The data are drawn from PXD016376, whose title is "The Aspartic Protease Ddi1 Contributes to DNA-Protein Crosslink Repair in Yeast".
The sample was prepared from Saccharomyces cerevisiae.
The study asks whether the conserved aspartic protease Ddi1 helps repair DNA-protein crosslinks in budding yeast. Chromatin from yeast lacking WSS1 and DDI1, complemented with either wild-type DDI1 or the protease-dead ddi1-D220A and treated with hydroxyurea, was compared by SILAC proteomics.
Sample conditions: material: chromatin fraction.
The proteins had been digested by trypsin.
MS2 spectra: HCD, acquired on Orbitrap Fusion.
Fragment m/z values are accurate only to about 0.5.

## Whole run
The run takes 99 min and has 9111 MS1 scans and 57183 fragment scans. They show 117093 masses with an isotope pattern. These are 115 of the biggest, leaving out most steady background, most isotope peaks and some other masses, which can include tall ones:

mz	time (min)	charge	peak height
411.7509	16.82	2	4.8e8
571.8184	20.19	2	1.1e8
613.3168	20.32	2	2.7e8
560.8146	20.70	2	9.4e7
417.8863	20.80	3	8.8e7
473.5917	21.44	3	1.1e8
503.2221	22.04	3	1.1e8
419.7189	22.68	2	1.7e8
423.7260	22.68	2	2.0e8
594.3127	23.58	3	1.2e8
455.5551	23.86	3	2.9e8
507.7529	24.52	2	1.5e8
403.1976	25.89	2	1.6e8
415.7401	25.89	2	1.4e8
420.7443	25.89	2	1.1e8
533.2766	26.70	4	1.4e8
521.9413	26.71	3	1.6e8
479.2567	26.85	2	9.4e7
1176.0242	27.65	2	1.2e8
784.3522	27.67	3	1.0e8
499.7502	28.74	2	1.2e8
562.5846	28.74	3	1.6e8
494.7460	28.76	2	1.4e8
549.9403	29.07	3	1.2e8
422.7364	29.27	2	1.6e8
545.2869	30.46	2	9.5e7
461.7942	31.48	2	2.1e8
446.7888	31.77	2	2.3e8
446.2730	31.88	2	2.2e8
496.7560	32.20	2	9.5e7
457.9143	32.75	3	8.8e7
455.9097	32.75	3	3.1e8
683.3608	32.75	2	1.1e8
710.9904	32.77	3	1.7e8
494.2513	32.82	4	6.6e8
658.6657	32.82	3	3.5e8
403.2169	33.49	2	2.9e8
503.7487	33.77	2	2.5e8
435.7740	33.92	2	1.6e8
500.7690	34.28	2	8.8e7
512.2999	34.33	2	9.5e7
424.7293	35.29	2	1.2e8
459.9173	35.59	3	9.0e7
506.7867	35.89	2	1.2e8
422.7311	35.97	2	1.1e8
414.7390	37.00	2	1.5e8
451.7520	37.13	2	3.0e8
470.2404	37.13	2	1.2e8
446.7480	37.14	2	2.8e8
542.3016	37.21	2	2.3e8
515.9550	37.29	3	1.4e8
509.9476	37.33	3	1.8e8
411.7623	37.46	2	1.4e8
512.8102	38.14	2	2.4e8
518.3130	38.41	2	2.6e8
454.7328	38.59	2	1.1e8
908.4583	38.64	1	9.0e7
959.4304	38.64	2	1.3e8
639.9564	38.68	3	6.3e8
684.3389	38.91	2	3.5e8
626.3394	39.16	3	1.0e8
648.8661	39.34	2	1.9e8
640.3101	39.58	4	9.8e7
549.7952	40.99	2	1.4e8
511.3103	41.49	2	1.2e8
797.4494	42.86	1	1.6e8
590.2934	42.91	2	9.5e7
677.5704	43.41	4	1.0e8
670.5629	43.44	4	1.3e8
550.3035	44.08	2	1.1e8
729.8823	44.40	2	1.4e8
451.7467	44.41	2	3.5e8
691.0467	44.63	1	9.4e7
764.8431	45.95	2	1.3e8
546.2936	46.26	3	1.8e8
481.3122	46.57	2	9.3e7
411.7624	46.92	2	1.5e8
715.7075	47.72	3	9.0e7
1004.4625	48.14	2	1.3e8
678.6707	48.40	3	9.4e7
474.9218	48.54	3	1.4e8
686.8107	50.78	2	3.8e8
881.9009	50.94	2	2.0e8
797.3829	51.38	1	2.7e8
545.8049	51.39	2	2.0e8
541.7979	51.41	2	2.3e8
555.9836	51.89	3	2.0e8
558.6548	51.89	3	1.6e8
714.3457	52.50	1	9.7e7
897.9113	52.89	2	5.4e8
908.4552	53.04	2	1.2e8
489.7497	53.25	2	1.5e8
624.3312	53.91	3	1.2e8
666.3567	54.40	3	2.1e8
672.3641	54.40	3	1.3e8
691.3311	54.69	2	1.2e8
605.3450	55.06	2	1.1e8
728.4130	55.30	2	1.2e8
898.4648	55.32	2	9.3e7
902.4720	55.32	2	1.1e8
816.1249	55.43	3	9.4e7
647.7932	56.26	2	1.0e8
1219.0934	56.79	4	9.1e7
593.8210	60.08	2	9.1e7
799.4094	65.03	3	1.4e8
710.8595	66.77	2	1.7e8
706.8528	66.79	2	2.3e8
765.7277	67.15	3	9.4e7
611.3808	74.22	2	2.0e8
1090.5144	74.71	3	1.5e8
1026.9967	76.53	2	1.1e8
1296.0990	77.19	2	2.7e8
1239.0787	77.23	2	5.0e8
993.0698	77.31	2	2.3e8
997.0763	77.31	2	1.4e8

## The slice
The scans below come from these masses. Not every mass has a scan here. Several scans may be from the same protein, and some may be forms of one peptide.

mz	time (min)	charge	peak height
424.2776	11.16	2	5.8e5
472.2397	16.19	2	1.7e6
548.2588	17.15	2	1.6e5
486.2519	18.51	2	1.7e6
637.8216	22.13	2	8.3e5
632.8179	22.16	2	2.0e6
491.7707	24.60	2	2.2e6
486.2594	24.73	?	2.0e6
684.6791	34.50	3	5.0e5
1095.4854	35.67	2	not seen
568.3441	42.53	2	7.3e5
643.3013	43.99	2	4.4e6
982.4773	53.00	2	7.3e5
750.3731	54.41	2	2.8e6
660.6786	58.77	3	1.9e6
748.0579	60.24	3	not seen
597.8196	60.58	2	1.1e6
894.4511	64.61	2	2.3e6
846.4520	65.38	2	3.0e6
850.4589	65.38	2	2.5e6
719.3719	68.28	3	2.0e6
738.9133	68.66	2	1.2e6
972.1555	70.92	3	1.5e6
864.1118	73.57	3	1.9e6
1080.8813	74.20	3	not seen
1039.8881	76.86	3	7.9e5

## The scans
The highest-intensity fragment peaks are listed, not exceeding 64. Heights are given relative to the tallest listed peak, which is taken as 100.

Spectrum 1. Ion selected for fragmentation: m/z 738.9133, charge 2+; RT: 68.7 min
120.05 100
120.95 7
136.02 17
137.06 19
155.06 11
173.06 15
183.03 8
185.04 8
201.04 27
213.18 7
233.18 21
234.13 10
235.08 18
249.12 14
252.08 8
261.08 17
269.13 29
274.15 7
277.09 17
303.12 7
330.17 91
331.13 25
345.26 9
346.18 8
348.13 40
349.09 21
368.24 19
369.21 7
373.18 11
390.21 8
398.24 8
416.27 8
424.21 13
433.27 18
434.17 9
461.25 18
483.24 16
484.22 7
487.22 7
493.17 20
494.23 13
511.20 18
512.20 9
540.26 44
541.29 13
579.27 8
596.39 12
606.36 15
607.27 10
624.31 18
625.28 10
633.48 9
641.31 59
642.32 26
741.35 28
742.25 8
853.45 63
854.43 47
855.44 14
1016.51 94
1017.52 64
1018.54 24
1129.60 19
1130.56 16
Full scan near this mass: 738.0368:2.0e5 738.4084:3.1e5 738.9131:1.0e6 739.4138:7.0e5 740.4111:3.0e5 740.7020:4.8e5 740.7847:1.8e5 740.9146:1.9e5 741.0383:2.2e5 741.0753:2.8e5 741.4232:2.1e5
Proposed peptide: LSFLYLVTGDVNK(+8) (confidence 99%)
Fragment matches: 120.05 is imm F; 1016.51 is y9; 330.17 is b3-H2O; 1017.52 is y9 13C; 853.45 is y8; 641.31 is y6; 540.26 is y5; 348.13 is b3; 269.13 is y2; 201.04 is b2; 642.32 is y6 13C; 137.06 is y1-H2O; 1129.60 is y10; 368.24 is y3; 624.31 is b5; 433.27 is a4; 461.25 is b4; 136.02 is imm Y; 1130.56 is y10 13C; 483.24 is y4; 173.06 is a2; 606.36 is b5-H2O; 541.29 is y5 13C; 596.39 is a5; 155.06 is y1; 252.08 is y2-NH3; 183.03 is b2-H2O

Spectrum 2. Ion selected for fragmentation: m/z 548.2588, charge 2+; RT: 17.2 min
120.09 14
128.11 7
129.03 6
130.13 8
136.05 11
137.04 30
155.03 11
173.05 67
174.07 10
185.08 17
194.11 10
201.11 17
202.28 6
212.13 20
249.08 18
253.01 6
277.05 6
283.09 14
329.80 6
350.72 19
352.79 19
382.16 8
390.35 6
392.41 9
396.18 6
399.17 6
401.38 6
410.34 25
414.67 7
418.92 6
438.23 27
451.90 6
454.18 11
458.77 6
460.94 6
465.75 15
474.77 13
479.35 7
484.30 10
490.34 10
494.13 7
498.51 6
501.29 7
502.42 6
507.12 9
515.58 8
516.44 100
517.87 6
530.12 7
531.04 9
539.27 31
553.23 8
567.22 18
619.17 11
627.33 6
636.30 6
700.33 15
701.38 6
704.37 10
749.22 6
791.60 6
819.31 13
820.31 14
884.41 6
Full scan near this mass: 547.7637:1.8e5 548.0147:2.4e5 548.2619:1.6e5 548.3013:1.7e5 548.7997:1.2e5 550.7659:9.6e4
Proposed peptide: FEDHEGPVR(+10) (confidence 99%)
Fragment matches: 539.27 is precursor-H2O²⁺; 438.23 is y4; 410.34 is y7²⁺; 352.79 is y6²⁺; 249.08 is a2; 567.22 is y5; 185.08 is y1; 474.77 is y8²⁺; 819.31 is y7; 704.37 is y6; 277.05 is b2

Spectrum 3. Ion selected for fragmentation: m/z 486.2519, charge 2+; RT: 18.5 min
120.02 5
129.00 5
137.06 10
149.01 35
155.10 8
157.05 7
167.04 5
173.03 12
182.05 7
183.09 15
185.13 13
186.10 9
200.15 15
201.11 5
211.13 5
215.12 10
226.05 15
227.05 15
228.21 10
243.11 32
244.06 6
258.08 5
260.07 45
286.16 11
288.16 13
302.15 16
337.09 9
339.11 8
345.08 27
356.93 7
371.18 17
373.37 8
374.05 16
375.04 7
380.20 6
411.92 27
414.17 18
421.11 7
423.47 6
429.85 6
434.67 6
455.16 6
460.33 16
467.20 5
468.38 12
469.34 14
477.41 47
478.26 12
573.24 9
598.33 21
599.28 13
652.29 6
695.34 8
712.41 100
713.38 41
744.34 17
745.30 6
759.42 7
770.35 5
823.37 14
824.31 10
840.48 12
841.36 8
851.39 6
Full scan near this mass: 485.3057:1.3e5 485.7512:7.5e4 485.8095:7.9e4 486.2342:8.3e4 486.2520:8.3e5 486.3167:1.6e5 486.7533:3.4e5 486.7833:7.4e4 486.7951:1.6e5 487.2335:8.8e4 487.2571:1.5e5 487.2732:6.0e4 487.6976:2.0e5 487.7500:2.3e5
Proposed peptide: MQNIAQTR(+10) (confidence 99%)
Fragment matches: 712.41 is y6; 477.41 is precursor-H2O²⁺; 260.07 is b2; 713.38 is y6 13C; 243.11 is y4²⁺ or b2-NH3; 598.33 is y5; 414.17 is y3; 374.05 is b3; 823.37 is y7-NH3; 185.13 is y1; 840.48 is y7; 286.16 is y2; 695.34 is y6-NH3; 759.42 is a7; 770.35 is b7-NH3; 167.04 is y1-H2O; 467.20 is y4-H2O

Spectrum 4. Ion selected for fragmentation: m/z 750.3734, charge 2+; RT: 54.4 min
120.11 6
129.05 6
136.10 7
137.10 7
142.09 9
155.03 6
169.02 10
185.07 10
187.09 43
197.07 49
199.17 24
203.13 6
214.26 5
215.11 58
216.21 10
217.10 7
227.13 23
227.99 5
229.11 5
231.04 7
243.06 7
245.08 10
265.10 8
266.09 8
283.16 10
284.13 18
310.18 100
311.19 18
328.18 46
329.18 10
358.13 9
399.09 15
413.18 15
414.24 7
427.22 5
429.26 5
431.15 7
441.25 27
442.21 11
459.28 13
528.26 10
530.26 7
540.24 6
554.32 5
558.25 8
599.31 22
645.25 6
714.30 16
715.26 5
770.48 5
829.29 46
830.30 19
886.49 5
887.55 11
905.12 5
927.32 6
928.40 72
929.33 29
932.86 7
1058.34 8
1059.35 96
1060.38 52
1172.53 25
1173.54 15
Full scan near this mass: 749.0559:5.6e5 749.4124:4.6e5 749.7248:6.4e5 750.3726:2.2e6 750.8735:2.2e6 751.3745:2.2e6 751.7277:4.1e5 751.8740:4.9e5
Proposed peptide: ITLLMVDDAEDEK(+8) (confidence 99%)
Fragment matches: 310.18 is b3-H2O; 1059.35 is y9; 928.40 is y8; 215.11 is b2; 1060.38 is y9 13C; 197.07 is b2-H2O; 829.29 is y7; 328.18 is b3; 187.09 is a2; 929.33 is y8 13C; 441.25 is b4; 1172.53 is y10; 599.31 is y5; 830.30 is y7 13C; 284.13 is y2; 714.30 is y6; 399.09 is y3; 1173.54 is y10 13C; 442.21 is b4 13C; 528.26 is y4; 358.13 is y6²⁺; 137.10 is y1-H2O; 530.26 is y9²⁺; 155.03 is y1; 554.32 is b5-H2O; 715.26 is y6 13C

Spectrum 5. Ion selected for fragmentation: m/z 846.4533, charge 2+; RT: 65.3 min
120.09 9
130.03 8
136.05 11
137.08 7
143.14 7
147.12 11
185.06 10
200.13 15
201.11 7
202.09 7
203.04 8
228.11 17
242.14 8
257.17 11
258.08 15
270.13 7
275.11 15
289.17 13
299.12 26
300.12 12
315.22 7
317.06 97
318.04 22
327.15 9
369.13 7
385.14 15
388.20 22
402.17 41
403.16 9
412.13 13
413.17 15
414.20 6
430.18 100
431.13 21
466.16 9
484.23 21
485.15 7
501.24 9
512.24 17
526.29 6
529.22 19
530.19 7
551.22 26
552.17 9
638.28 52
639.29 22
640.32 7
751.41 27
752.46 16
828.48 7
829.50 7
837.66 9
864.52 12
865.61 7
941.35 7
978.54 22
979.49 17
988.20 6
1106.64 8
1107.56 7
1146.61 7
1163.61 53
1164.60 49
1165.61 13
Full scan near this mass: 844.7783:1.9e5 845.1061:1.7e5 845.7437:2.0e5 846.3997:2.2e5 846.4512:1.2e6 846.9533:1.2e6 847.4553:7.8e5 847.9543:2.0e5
Proposed peptide: DSNLVGQNIISYLQK (confidence 99%)
Fragment matches: 430.18 is b4; 317.06 is b3; 1163.61 is y10; 638.28 is y5; 1164.60 is y10 13C; 402.17 is a4; 751.41 is y6; 551.22 is y4; 299.12 is b3-H2O; 639.29 is y5 13C; 388.20 is y3; 978.54 is y8; 431.13 is b4 13C; 529.22 is b5; 512.24 is b5-NH3; 979.49 is y8 13C; 752.46 is y6 13C; 413.17 is b4-NH3; 258.08 is y2-NH3; 275.11 is y2; 289.17 is a3; 412.13 is b4-H2O; 864.52 is y7; 136.05 is imm Y; 147.12 is y1; 257.17 is y2-H2O; 185.06 is b2-H2O; 501.24 is a5; 837.66 is precursor-H2O²⁺; 552.17 is y4 13C; 1106.64 is y9; 203.04 is b2; 130.03 is y1-NH3; 1107.56 is y9 13C; 865.61 is y7 13C; 1146.61 is y10-NH3; 828.48 is b8; 530.19 is b5 13C; 941.35 is b9

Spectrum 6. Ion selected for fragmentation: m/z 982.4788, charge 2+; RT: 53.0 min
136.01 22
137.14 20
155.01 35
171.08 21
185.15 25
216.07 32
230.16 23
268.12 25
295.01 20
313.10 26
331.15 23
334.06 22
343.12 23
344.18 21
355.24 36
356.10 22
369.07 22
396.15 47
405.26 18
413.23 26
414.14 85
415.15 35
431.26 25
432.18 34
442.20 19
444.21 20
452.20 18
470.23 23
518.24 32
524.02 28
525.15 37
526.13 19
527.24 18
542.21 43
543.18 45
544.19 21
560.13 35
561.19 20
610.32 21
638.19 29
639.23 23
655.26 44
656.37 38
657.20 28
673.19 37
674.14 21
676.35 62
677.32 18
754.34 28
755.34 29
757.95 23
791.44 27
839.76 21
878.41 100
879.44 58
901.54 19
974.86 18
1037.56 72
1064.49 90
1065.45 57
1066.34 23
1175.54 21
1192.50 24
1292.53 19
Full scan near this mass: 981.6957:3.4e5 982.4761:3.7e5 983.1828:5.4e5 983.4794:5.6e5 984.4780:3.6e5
Proposed peptide: ESNTQIVQWSDGTYSLK(+8) (confidence 99%)
Fragment matches: 878.41 is y8; 1064.49 is y9; 414.14 is b4-H2O; 676.35 is y6; 879.44 is y8 13C; 1065.45 is y9 13C; 543.18 is b5-NH3; 655.26 is b6-H2O; 542.21 is b5-H2O; 673.19 is b6; 355.24 is y3; 560.13 is b5; 155.01 is y1; 432.18 is b4; 518.24 is y4; 755.34 is b7-NH3; 754.34 is b7-H2O; 791.44 is y7; 313.10 is b3-H2O; 268.12 is y2; 1192.50 is y10; 331.15 is b3; 136.01 is imm Y; 1175.54 is y10-NH3; 544.19 is b5-NH3 13C; 674.14 is b6 13C; 677.32 is y6 13C

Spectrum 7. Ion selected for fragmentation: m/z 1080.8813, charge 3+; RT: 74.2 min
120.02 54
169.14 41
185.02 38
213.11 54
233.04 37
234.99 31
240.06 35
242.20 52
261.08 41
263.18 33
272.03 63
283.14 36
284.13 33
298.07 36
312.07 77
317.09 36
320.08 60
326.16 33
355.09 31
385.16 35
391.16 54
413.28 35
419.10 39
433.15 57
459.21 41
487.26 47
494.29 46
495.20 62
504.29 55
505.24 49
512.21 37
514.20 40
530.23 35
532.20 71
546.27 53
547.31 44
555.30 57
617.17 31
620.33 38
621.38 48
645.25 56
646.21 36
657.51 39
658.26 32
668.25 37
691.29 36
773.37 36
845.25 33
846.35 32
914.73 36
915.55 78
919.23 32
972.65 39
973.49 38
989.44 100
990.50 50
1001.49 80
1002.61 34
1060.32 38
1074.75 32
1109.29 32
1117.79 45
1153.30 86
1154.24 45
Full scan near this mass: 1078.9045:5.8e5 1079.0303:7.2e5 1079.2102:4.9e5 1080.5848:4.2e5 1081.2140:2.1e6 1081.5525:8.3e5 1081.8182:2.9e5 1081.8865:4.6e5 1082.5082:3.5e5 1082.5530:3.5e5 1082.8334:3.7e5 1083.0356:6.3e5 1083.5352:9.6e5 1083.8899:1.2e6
Proposed peptide: VGDFLLQYANNAVISHANAAAVYFADTSGLK (confidence 99%)
Fragment matches: 1153.30 is y23²⁺; 1001.49 is y9; 532.20 is b5; 272.03 is b3; 645.25 is b6; 120.02 is imm F; 505.24 is y5; 1117.79 is y22²⁺; 419.10 is b4; 620.33 is y6; 691.29 is y7; 317.09 is y3; 773.37 is b7; 1002.61 is y9 13C

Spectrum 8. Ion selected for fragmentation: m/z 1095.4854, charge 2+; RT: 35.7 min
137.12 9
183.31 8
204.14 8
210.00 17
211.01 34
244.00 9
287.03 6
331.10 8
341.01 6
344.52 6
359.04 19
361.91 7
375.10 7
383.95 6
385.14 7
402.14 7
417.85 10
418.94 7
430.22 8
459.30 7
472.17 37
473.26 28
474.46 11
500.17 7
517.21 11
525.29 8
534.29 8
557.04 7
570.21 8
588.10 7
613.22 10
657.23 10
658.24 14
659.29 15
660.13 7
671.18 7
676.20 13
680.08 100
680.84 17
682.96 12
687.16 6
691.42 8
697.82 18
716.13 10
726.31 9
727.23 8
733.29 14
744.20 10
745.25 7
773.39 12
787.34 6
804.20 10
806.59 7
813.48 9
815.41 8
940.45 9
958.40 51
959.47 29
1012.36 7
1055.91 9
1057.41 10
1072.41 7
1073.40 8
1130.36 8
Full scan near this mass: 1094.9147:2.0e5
Proposed peptide: DQDASAGVASGTGNPGAGGEDDLK with an M+1 precursor (confidence 98%)
Fragment matches: 958.40 is y10; 472.17 is y4-H2O; 359.04 is b3; 659.29 is y6-NH3; 658.24 is y6-H2O; 733.29 is y7; 676.20 is y6; 517.21 is b5; 804.20 is y8; 716.13 is a8 or y7-NH3; 744.20 is b8; 726.31 is b8-H2O; 244.00 is b2; 940.45 is y10-H2O; 815.41 is b9; 570.21 is b6-H2O; 430.22 is b4; 331.10 is a3; 660.13 is y6-NH3 13C; 375.10 is y3; 402.14 is a4; 1072.41 is y11; 500.17 is b5-NH3; 588.10 is b6; 341.01 is b3-H2O

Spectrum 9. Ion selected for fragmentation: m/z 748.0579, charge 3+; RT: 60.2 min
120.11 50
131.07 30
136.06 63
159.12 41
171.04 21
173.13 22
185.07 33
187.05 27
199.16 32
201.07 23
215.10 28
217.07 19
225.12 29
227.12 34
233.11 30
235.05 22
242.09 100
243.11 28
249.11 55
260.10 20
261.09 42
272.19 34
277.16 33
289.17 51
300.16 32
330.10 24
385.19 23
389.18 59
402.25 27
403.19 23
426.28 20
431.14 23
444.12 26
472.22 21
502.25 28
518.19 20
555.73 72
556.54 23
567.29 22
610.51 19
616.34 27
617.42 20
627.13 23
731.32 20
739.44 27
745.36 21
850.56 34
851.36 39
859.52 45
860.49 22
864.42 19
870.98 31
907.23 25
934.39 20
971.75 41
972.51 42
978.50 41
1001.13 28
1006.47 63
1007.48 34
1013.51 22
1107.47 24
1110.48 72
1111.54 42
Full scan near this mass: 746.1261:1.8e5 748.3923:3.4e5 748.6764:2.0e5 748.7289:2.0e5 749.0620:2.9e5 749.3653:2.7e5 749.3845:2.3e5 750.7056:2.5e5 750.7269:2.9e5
Proposed peptide: IQFILSTTLDPTDDEGHVLK (confidence 90%)
Fragment matches: 242.09 is b2; 555.73 is y10²⁺; 1110.48 is y10; 389.18 is b3; 120.11 is imm F; 1111.54 is y10 13C; 277.16 is y5²⁺; 870.98 is y16²⁺; 225.12 is b2-NH3; 1001.13 is y18²⁺; 502.25 is b4; 567.29 is b10²⁺; 1013.51 is y9; 260.10 is y2

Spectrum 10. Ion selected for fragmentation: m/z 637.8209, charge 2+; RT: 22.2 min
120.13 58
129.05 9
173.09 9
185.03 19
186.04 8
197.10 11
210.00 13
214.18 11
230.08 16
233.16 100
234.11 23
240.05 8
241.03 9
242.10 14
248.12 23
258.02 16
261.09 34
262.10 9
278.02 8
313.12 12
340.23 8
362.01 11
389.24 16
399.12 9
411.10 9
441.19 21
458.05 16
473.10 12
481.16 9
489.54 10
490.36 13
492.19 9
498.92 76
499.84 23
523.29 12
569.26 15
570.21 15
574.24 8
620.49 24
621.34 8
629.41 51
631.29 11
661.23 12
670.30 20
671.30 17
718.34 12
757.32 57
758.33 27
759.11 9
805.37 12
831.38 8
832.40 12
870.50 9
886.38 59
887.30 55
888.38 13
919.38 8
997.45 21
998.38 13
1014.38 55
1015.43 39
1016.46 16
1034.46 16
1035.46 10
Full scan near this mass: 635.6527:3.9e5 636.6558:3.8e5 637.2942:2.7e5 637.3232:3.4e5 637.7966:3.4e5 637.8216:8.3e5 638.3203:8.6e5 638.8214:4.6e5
Proposed peptide: FLQESTQQQR(+10) (confidence 99%)
Fragment matches: 233.16 is a2; 886.38 is y7; 757.32 is y6; 1014.38 is y8; 1015.43 is y8 13C; 261.09 is b2; 758.33 is y6 13C; 441.19 is y3; 997.45 is y8-NH3; 670.30 is y5; 185.03 is y1; 389.24 is b3; 569.26 is y4; 998.38 is y8-NH3 13C; 313.12 is y2

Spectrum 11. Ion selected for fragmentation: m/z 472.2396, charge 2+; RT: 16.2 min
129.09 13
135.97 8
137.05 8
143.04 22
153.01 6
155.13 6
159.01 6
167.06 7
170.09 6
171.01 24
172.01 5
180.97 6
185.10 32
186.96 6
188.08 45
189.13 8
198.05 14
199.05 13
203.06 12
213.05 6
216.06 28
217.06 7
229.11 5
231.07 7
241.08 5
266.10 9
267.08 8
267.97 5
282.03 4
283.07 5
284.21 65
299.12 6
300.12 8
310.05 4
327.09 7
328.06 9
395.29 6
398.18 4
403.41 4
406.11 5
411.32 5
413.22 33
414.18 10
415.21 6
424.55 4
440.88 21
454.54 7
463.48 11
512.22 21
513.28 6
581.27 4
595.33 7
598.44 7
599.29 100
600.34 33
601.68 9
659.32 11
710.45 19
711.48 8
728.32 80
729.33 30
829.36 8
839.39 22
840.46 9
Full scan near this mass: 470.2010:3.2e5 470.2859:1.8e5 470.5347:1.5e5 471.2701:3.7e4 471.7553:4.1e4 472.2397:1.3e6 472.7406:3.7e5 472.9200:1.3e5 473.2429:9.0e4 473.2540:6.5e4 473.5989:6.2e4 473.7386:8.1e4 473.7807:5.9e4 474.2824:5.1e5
Proposed peptide: NTESVEVR(+10) (confidence 99%)
Fragment matches: 599.29 is y5; 728.32 is y6; 284.21 is y2; 188.08 is a2; 600.34 is y5 13C; 413.22 is y3; 185.10 is y1; 729.33 is y6 13C; 216.06 is b2; 512.22 is y4; 198.05 is b2-H2O; 463.48 is precursor-H2O²⁺; 328.06 is b3-NH3; 266.10 is y2-H2O; 829.36 is y7; 300.12 is y5²⁺; 327.09 is b3-H2O; 167.06 is y1-H2O; 395.29 is y3-H2O; 581.27 is y5-H2O

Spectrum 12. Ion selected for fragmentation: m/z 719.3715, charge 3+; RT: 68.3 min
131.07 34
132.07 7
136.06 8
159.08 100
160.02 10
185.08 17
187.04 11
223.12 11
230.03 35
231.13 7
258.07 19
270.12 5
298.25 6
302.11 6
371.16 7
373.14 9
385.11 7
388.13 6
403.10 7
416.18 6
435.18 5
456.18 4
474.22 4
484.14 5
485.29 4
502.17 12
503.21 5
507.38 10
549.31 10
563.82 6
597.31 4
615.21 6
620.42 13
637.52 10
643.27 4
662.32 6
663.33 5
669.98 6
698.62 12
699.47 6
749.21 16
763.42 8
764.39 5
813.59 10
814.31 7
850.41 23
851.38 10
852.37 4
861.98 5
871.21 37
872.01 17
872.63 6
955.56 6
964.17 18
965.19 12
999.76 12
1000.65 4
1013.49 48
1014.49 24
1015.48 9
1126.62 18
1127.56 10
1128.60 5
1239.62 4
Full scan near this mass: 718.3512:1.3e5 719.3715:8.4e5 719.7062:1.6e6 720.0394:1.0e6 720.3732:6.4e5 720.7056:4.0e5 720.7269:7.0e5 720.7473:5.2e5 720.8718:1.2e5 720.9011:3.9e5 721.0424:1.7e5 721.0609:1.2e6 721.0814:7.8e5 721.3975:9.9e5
Proposed peptide: SAAWDETGVLIYSTLNHIR(+10) (confidence 99%)
Fragment matches: 1013.49 is y8; 871.21 is y15²⁺; 230.03 is b3; 131.07 is a2; 1014.49 is y8 13C; 850.41 is y7; 1126.62 is y9; 964.17 is y16²⁺; 185.08 is y1; 749.21 is y13²⁺; 620.42 is y10²⁺; 698.62 is y12²⁺; 999.76 is y17²⁺; 851.38 is y7 13C; 1127.56 is y9 13C; 549.31 is y4; 813.59 is y14²⁺; 763.42 is y6; 136.06 is imm Y; 388.13 is a4; 298.25 is y2; 662.32 is y5; 416.18 is b4; 669.98 is y11²⁺; 435.18 is y3; 764.39 is y6 13C; 1239.62 is y10

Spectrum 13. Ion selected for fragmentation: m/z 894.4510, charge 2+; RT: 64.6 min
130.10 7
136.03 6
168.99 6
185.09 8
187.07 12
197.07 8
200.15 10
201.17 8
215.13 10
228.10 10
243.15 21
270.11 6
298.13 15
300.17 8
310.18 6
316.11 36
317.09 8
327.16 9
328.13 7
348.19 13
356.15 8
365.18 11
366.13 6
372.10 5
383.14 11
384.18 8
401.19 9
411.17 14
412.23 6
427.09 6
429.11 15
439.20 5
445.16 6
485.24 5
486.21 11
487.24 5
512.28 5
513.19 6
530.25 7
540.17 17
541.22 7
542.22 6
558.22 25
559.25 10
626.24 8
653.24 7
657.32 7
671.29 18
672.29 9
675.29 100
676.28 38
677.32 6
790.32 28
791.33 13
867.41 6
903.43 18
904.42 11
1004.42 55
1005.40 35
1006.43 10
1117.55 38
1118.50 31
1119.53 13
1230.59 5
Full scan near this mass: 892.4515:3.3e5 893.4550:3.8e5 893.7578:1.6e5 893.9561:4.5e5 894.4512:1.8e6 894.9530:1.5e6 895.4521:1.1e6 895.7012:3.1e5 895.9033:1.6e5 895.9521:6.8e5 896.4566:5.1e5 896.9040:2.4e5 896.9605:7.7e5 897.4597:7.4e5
Proposed peptide: EGEIEILTIDPTEYR(+10) (confidence 99%)
Fragment matches: 675.29 is y5; 1004.42 is y8; 1117.55 is y9; 676.28 is y5 13C; 316.11 is b3; 1005.40 is y8 13C; 1118.50 is y9 13C; 790.32 is y6; 558.22 is b5; 671.29 is b6; 903.43 is y7; 540.17 is b5-H2O; 429.11 is b4; 298.13 is b3-H2O; 411.17 is b4-H2O; 791.33 is y6 13C; 348.19 is y2; 187.07 is b2; 904.42 is y7 13C; 559.25 is b5 13C; 672.29 is b6 13C; 401.19 is a4; 185.09 is y1; 530.25 is a5; 653.24 is b6-H2O; 657.32 is y5-H2O; 168.99 is b2-H2O; 867.41 is b8-H2O; 136.03 is imm Y; 1230.59 is y10

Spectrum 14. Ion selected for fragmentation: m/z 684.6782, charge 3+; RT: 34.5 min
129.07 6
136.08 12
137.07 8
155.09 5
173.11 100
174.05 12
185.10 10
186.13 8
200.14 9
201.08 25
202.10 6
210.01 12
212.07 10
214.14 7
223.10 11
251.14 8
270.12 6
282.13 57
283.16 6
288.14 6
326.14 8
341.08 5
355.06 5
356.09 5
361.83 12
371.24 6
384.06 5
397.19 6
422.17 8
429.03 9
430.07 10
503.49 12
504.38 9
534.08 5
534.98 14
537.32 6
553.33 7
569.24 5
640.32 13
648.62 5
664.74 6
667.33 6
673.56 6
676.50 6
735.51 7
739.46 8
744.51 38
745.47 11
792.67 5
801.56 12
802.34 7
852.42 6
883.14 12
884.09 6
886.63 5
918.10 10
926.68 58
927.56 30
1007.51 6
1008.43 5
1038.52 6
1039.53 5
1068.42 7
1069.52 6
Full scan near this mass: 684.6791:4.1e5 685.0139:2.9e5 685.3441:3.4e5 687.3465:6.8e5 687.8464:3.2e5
Proposed peptide: SISYNPSQHSVLVNEANGK(+8) (confidence 99%)
Fragment matches: 173.11 is a2; 926.68 is y17²⁺; 744.51 is y14²⁺; 201.08 is b2; 534.98 is y15³⁺; 640.32 is y6; 801.56 is y15²⁺; 136.08 is imm Y; 883.14 is y16²⁺; 212.07 is y2; 739.46 is y7; 326.14 is y3; 288.14 is b3; 397.19 is y4; 1038.52 is y10; 270.12 is b3-H2O; 852.42 is y8; 155.09 is y1

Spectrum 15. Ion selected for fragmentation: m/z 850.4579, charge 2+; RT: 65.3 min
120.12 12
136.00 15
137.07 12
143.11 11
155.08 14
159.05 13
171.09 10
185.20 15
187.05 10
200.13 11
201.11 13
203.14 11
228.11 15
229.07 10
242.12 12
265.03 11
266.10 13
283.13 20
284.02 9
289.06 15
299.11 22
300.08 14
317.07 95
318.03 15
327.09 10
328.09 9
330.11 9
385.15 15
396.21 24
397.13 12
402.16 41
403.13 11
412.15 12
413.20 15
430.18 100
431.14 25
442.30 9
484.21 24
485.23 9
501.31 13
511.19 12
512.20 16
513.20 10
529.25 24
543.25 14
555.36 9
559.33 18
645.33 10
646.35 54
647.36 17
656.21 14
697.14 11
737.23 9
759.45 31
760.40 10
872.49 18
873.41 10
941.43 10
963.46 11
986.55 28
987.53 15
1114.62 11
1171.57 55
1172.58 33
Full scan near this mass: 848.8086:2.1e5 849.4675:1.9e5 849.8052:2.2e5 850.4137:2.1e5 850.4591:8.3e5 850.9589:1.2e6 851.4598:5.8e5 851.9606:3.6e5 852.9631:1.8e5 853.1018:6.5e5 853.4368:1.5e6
Relative to scan 5, this peptide measures about 8.01 Da heavier. Recurring here: scan 5's b2, b3, b4, b5 and b9. Moved by the same mass: scan 5's y1 to 155.08, y2 to 283.13, y3 to 396.21, y4 to 559.33, y5 to 646.35.
Proposed peptide: DSNLVGQNIISYLQK(+8) (confidence 99%)
Fragment matches: 430.18 is b4; 317.07 is b3; 1171.57 is y10; 646.35 is y5; 402.16 is a4; 1172.58 is y10 13C; 759.45 is y6; 986.55 is y8; 431.14 is b4 13C; 396.21 is y3; 529.25 is b5; 299.11 is b3-H2O; 283.13 is y2; 872.49 is y7; 559.33 is y4; 647.36 is y5 13C; 512.20 is b5-NH3; 413.20 is b4-NH3; 136.00 is imm Y; 289.06 is a3; 987.53 is y8 13C; 155.08 is y1; 266.10 is y2-NH3; 501.31 is a5; 511.19 is b5-H2O; 412.15 is b4-H2O; 203.14 is b2; 1114.62 is y9; 873.41 is y7 13C; 941.43 is b9; 760.40 is y6 13C

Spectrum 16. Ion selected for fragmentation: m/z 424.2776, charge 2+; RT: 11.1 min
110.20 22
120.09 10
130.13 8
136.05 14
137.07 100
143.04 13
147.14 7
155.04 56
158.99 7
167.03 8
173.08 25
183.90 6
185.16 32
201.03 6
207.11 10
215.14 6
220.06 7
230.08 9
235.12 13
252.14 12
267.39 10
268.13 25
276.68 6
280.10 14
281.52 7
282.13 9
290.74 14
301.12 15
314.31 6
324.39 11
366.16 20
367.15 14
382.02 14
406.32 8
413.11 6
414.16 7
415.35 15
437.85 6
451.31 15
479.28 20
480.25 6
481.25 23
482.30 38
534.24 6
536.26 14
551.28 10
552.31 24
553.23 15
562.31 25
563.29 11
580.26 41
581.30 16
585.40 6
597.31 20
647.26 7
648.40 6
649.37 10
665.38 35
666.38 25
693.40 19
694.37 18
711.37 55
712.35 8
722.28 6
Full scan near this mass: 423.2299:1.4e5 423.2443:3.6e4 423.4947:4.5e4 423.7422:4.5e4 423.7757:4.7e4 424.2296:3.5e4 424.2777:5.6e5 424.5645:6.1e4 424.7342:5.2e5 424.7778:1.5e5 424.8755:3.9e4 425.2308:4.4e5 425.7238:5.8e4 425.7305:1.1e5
Proposed peptide: R(+10)ISNVLK(+8) (confidence 99%)
Fragment matches: 137.07 is y1-H2O; 155.04 is y1; 580.26 is b5; 268.13 is y2; 562.31 is b5-H2O; 552.31 is a5; 481.25 is y4; 693.40 is b6; 581.30 is b5 13C; 415.35 is precursor-H2O²⁺; 280.10 is b2; 367.15 is b3 or y3; 252.14 is a2; 551.28 is y5-NH3

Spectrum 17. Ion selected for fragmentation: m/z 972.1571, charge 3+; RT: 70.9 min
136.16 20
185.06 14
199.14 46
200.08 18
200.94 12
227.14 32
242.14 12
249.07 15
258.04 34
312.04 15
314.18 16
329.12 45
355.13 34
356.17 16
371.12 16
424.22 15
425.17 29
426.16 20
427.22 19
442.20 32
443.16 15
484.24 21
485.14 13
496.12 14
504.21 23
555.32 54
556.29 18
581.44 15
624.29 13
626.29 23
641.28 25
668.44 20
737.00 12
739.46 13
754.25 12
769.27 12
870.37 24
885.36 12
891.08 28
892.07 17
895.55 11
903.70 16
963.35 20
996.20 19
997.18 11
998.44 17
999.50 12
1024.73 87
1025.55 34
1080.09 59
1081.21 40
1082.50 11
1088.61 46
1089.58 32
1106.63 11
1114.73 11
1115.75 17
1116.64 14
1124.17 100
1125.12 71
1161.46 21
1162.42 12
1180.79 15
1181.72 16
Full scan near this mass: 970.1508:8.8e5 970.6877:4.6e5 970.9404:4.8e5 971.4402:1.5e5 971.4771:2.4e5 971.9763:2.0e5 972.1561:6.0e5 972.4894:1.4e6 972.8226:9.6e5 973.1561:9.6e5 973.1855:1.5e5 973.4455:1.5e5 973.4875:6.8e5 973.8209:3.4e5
Proposed peptide: LIQEALAQGNASLAEMIYQTQHSFDK(+8) (confidence 99%)
Fragment matches: 1124.17 is y20²⁺; 1024.73 is y18²⁺; 555.32 is b5; 199.14 is a2; 1088.61 is y19²⁺; 355.13 is b3; 227.14 is b2; 641.28 is y5; 870.37 is y7; 504.21 is y4; 1161.46 is y9; 484.24 is b4; 668.44 is b6; 996.20 is y17²⁺; 556.29 is b5 13C; 998.44 is y8; 903.70 is y15²⁺; 581.44 is y9²⁺; 1180.79 is y21²⁺; 739.46 is b7; 624.29 is y5-NH3; 999.50 is y8 13C; 1162.42 is y9 13C; 769.27 is y6

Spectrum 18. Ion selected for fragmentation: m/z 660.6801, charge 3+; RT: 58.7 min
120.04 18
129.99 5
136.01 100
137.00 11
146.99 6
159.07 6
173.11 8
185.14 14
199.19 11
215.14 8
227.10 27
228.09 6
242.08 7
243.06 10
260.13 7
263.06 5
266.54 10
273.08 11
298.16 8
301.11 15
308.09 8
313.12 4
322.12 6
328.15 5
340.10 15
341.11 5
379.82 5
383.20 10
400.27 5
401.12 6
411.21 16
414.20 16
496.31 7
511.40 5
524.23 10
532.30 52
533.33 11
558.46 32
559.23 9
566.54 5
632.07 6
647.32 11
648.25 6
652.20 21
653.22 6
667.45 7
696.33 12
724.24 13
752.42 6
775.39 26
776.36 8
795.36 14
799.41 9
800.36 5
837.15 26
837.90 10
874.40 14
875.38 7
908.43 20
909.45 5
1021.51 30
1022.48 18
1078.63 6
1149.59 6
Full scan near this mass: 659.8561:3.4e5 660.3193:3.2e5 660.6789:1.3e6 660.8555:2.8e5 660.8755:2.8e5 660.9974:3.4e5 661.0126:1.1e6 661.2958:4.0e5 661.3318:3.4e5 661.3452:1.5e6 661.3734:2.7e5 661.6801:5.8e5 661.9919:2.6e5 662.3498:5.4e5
Proposed peptide: SGYPEIALQFVQDPHIR(+10) (confidence 99%)
Fragment matches: 136.01 is imm Y; 532.30 is y4; 558.46 is y14³⁺; 1021.51 is y8; 775.39 is y6; 837.15 is y14²⁺; 120.04 is imm F; 1022.48 is y8 13C; 185.14 is y1; 874.40 is y7; 724.24 is y12²⁺; 647.32 is y5 or b6; 533.33 is y4 13C; 308.09 is b3; 776.36 is y6 13C; 298.16 is y2; 875.38 is y7 13C; 1149.59 is y9; 511.40 is y8²⁺

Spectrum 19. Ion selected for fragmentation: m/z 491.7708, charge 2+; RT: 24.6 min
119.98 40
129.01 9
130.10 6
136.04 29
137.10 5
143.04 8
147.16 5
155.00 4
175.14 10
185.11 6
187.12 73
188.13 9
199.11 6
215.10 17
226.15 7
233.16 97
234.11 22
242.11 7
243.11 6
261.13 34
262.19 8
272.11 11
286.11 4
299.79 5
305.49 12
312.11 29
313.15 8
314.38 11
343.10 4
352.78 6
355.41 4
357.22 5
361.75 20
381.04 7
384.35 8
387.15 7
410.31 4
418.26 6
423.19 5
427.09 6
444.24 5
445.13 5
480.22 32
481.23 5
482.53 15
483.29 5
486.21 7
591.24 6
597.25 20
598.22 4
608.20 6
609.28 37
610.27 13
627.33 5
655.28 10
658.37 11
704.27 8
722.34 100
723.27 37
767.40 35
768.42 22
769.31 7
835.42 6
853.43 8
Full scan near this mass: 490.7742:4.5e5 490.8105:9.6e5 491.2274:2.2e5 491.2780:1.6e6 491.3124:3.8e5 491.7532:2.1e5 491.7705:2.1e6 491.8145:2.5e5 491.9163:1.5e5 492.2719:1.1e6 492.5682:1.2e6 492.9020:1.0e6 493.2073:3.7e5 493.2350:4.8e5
Proposed peptide: FILEGHTR(+10) (confidence 99%)
Fragment matches: 722.34 is y6; 233.16 is a2; 609.28 is y5; 723.27 is y6 13C; 261.13 is b2; 480.22 is y4; 361.75 is y6²⁺; 482.53 is precursor-H2O²⁺; 610.27 is y5 13C; 305.49 is y5²⁺; 704.27 is y6-H2O; 185.11 is y1; 418.26 is y7²⁺; 835.42 is y7; 591.24 is y5-H2O; 423.19 is y3; 481.23 is y4 13C; 286.11 is y2

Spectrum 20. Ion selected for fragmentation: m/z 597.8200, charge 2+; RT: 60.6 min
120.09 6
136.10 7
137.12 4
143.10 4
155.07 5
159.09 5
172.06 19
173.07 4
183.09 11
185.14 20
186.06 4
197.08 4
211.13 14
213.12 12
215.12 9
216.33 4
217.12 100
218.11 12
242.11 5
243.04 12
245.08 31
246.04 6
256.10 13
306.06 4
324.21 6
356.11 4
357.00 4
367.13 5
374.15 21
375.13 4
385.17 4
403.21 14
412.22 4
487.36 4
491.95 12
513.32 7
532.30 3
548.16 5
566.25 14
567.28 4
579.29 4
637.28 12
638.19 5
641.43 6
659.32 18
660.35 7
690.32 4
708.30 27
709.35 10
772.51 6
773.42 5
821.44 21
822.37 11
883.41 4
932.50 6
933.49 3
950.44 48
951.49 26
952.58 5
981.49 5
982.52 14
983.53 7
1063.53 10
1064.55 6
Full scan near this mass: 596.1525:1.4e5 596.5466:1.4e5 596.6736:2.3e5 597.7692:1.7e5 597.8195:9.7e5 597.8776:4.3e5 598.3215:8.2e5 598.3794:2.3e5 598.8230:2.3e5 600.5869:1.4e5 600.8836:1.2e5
Proposed peptide: MLELAAYFTK(+8) (confidence 99%)
Fragment matches: 217.12 is a2; 950.44 is y8; 245.08 is b2; 708.30 is y6; 951.49 is y8 13C; 821.44 is y7; 374.15 is b3; 566.25 is y4; 403.21 is y3; 256.10 is y2; 637.28 is y5; 822.37 is y7 13C; 709.35 is y6 13C; 1063.53 is y9; 136.10 is imm Y; 932.50 is y8-H2O; 120.09 is imm F; 1064.55 is y9 13C; 548.16 is y4-H2O; 155.07 is y1; 638.19 is y5 13C; 375.13 is b3 13C; 690.32 is y6-H2O; 385.17 is y3-H2O; 567.28 is y4 13C; 356.11 is b3-H2O; 532.30 is y9²⁺

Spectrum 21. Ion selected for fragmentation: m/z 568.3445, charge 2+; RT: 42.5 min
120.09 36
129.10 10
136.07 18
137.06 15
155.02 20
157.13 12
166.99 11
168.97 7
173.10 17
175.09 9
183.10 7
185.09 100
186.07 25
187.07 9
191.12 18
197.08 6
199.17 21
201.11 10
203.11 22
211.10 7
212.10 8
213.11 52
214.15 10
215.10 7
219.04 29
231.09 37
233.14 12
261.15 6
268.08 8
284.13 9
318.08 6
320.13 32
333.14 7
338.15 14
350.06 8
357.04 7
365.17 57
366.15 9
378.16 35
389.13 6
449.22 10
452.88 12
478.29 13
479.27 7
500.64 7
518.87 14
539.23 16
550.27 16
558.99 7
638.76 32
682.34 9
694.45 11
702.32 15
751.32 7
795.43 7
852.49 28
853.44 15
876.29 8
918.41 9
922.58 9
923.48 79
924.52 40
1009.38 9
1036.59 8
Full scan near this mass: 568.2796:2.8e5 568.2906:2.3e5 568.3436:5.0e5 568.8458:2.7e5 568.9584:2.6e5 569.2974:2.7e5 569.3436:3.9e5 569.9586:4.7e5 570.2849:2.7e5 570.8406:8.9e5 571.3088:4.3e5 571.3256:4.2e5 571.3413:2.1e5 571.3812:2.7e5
Proposed peptide: VLAGTTDIPLK(+8) (confidence 99%)
Fragment matches: 185.09 is a2; 923.48 is y9; 365.17 is y3; 213.11 is b2; 924.52 is y9 13C; 852.49 is y8; 155.02 is y1; 853.44 is y8 13C; 518.87 is y10²⁺; 478.29 is y4; 694.45 is y6; 284.13 is b3; 366.15 is y3 13C; 268.08 is y2; 1036.59 is y10; 795.43 is y7

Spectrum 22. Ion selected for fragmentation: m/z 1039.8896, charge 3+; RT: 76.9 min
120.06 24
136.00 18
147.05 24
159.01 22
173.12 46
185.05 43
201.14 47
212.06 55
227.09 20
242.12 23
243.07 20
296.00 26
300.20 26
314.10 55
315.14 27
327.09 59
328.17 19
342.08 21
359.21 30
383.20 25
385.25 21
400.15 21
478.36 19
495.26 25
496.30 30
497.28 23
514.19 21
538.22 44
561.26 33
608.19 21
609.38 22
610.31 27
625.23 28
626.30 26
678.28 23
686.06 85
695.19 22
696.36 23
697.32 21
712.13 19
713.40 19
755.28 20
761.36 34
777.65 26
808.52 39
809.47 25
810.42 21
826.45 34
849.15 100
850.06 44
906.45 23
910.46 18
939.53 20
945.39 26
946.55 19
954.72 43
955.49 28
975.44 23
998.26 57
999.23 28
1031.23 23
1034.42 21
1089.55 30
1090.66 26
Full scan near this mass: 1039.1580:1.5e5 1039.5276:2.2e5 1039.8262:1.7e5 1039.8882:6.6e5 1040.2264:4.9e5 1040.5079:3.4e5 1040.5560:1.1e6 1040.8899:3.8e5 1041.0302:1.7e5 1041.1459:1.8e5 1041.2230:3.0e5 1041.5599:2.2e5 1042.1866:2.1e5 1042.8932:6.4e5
Proposed peptide: TVLLSIQALLASPNPNDPLANDVAEDWIK (confidence 99%)
Fragment matches: 849.15 is y15²⁺; 686.06 is y12²⁺; 998.26 is y18²⁺; 314.10 is b3; 201.14 is b2; 173.12 is a2; 954.72 is y17²⁺; 826.45 is b8; 761.36 is y6; 561.26 is y4; 1089.55 is y9; 496.30 is b5-H2O; 1090.66 is y9 13C; 147.05 is y1; 242.12 is y2-H2O; 975.44 is y8; 159.01 is imm W; 609.38 is b6-H2O; 514.19 is b5; 939.53 is b9

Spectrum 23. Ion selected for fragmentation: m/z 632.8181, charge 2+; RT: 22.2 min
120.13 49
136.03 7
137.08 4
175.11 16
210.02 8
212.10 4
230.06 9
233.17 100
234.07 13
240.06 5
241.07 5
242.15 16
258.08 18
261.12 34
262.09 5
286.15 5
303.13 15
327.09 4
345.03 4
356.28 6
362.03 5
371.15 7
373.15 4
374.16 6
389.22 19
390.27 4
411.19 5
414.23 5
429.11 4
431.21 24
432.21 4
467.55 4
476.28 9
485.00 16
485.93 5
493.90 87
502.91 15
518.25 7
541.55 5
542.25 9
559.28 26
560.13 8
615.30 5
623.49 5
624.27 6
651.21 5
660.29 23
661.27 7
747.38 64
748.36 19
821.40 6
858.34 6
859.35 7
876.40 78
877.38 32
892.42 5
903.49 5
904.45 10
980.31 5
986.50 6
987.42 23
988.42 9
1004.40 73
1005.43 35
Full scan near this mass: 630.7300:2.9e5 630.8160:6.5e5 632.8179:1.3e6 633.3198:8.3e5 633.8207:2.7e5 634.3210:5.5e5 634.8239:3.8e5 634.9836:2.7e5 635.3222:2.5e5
Against scan 10, this peptide measures about 10.01 Da lighter. Recurring here: that scan's b2 and b3. Moved by the same mass: that scan's y1 to 175.11, y2 to 303.13, y3 to 431.21, y4 to 559.28, y5 to 660.29.
Proposed peptide: FLQESTQQQR (confidence 99%)
Fragment matches: 233.17 is a2; 493.90 is y8-H2O²⁺; 876.40 is y7; 1004.40 is y8; 747.38 is y6; 1005.43 is y8 13C; 261.12 is b2; 877.38 is y7 13C; 559.28 is y4; 431.21 is y3; 987.42 is y8-NH3; 660.29 is y5; 748.36 is y6 13C; 389.22 is b3; 175.11 is y1; 303.13 is y2; 502.91 is y8²⁺; 988.42 is y8-NH3 13C; 542.25 is y4-NH3; 560.13 is y4 13C; 661.27 is y5 13C; 371.15 is b3-H2O; 859.35 is y7-NH3; 518.25 is b4; 858.34 is y7-H2O; 986.50 is y8-H2O; 374.16 is y6²⁺; 414.23 is y3-NH3; 286.15 is y2-NH3; 390.27 is b3 13C; 432.21 is y3 13C

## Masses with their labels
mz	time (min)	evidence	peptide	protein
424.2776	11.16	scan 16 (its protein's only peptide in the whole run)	R(+10)ISNVLK(+8)	GYL1 (rests on one peptide)
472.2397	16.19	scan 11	NTESVEVR(+10)	COP1
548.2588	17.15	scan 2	FEDHEGPVR(+10)	COP1
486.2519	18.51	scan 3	MQNIAQTR(+10)	COP1
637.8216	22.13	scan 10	FLQESTQQQR(+10)	TAF12
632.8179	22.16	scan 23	FLQESTQQQR	TAF12
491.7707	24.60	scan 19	FILEGHTR(+10)	COP1
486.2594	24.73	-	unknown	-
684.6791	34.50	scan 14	SISYNPSQHSVLVNEANGK(+8)	COP1
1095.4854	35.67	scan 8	DQDASAGVASGTGNPGAGGEDDLK with an M+1 precursor	SPT3
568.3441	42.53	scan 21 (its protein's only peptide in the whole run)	VLAGTTDIPLK(+8)	GUT2 (rests on one peptide)
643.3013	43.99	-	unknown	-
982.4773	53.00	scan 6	ESNTQIVQWSDGTYSLK(+8)	LEO1
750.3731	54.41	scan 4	ITLLMVDDAEDEK(+8)	COP1
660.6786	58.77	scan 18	SGYPEIALQFVQDPHIR(+10)	COP1
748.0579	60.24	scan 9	IQFILSTTLDPTDDEGHVLK	SIN4
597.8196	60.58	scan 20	MLELAAYFTK(+8)	COP1
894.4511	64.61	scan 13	EGEIEILTIDPTEYR(+10)	COP1
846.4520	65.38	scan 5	DSNLVGQNIISYLQK	COP1
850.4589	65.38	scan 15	DSNLVGQNIISYLQK(+8)	COP1
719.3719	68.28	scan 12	SAAWDETGVLIYSTLNHIR(+10)	COP1
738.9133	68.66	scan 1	LSFLYLVTGDVNK(+8)	COP1
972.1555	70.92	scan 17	LIQEALAQGNASLAEMIYQTQHSFDK(+8)	COP1
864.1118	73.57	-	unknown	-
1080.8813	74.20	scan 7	VGDFLLQYANNAVISHANAAAVYFADTSGLK	SIN4
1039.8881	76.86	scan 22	TVLLSIQALLASPNPNDPLANDVAEDWIK	UBC13

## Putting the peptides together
- Scans 1, 2, 3, 4, 5, 11, 12, 13, 14, 15, 17, 18, 19 and 20: 13 peptides of Coatomer subunit alpha (COP1, P53622). These scans cover residues 49-57, 203-210, 375-393, 434-441, 536-554, 588-602, 621-652, 681-719, 723-730, 1020-1032 and 1065-1074 of its 1201 residues.
- Scans 7 and 9: 2 peptides of Mediator of RNA polymerase II transcription subunit 16 (SIN4, P32259). These scans cover residues 333-352 and 831-861 of its 974 residues.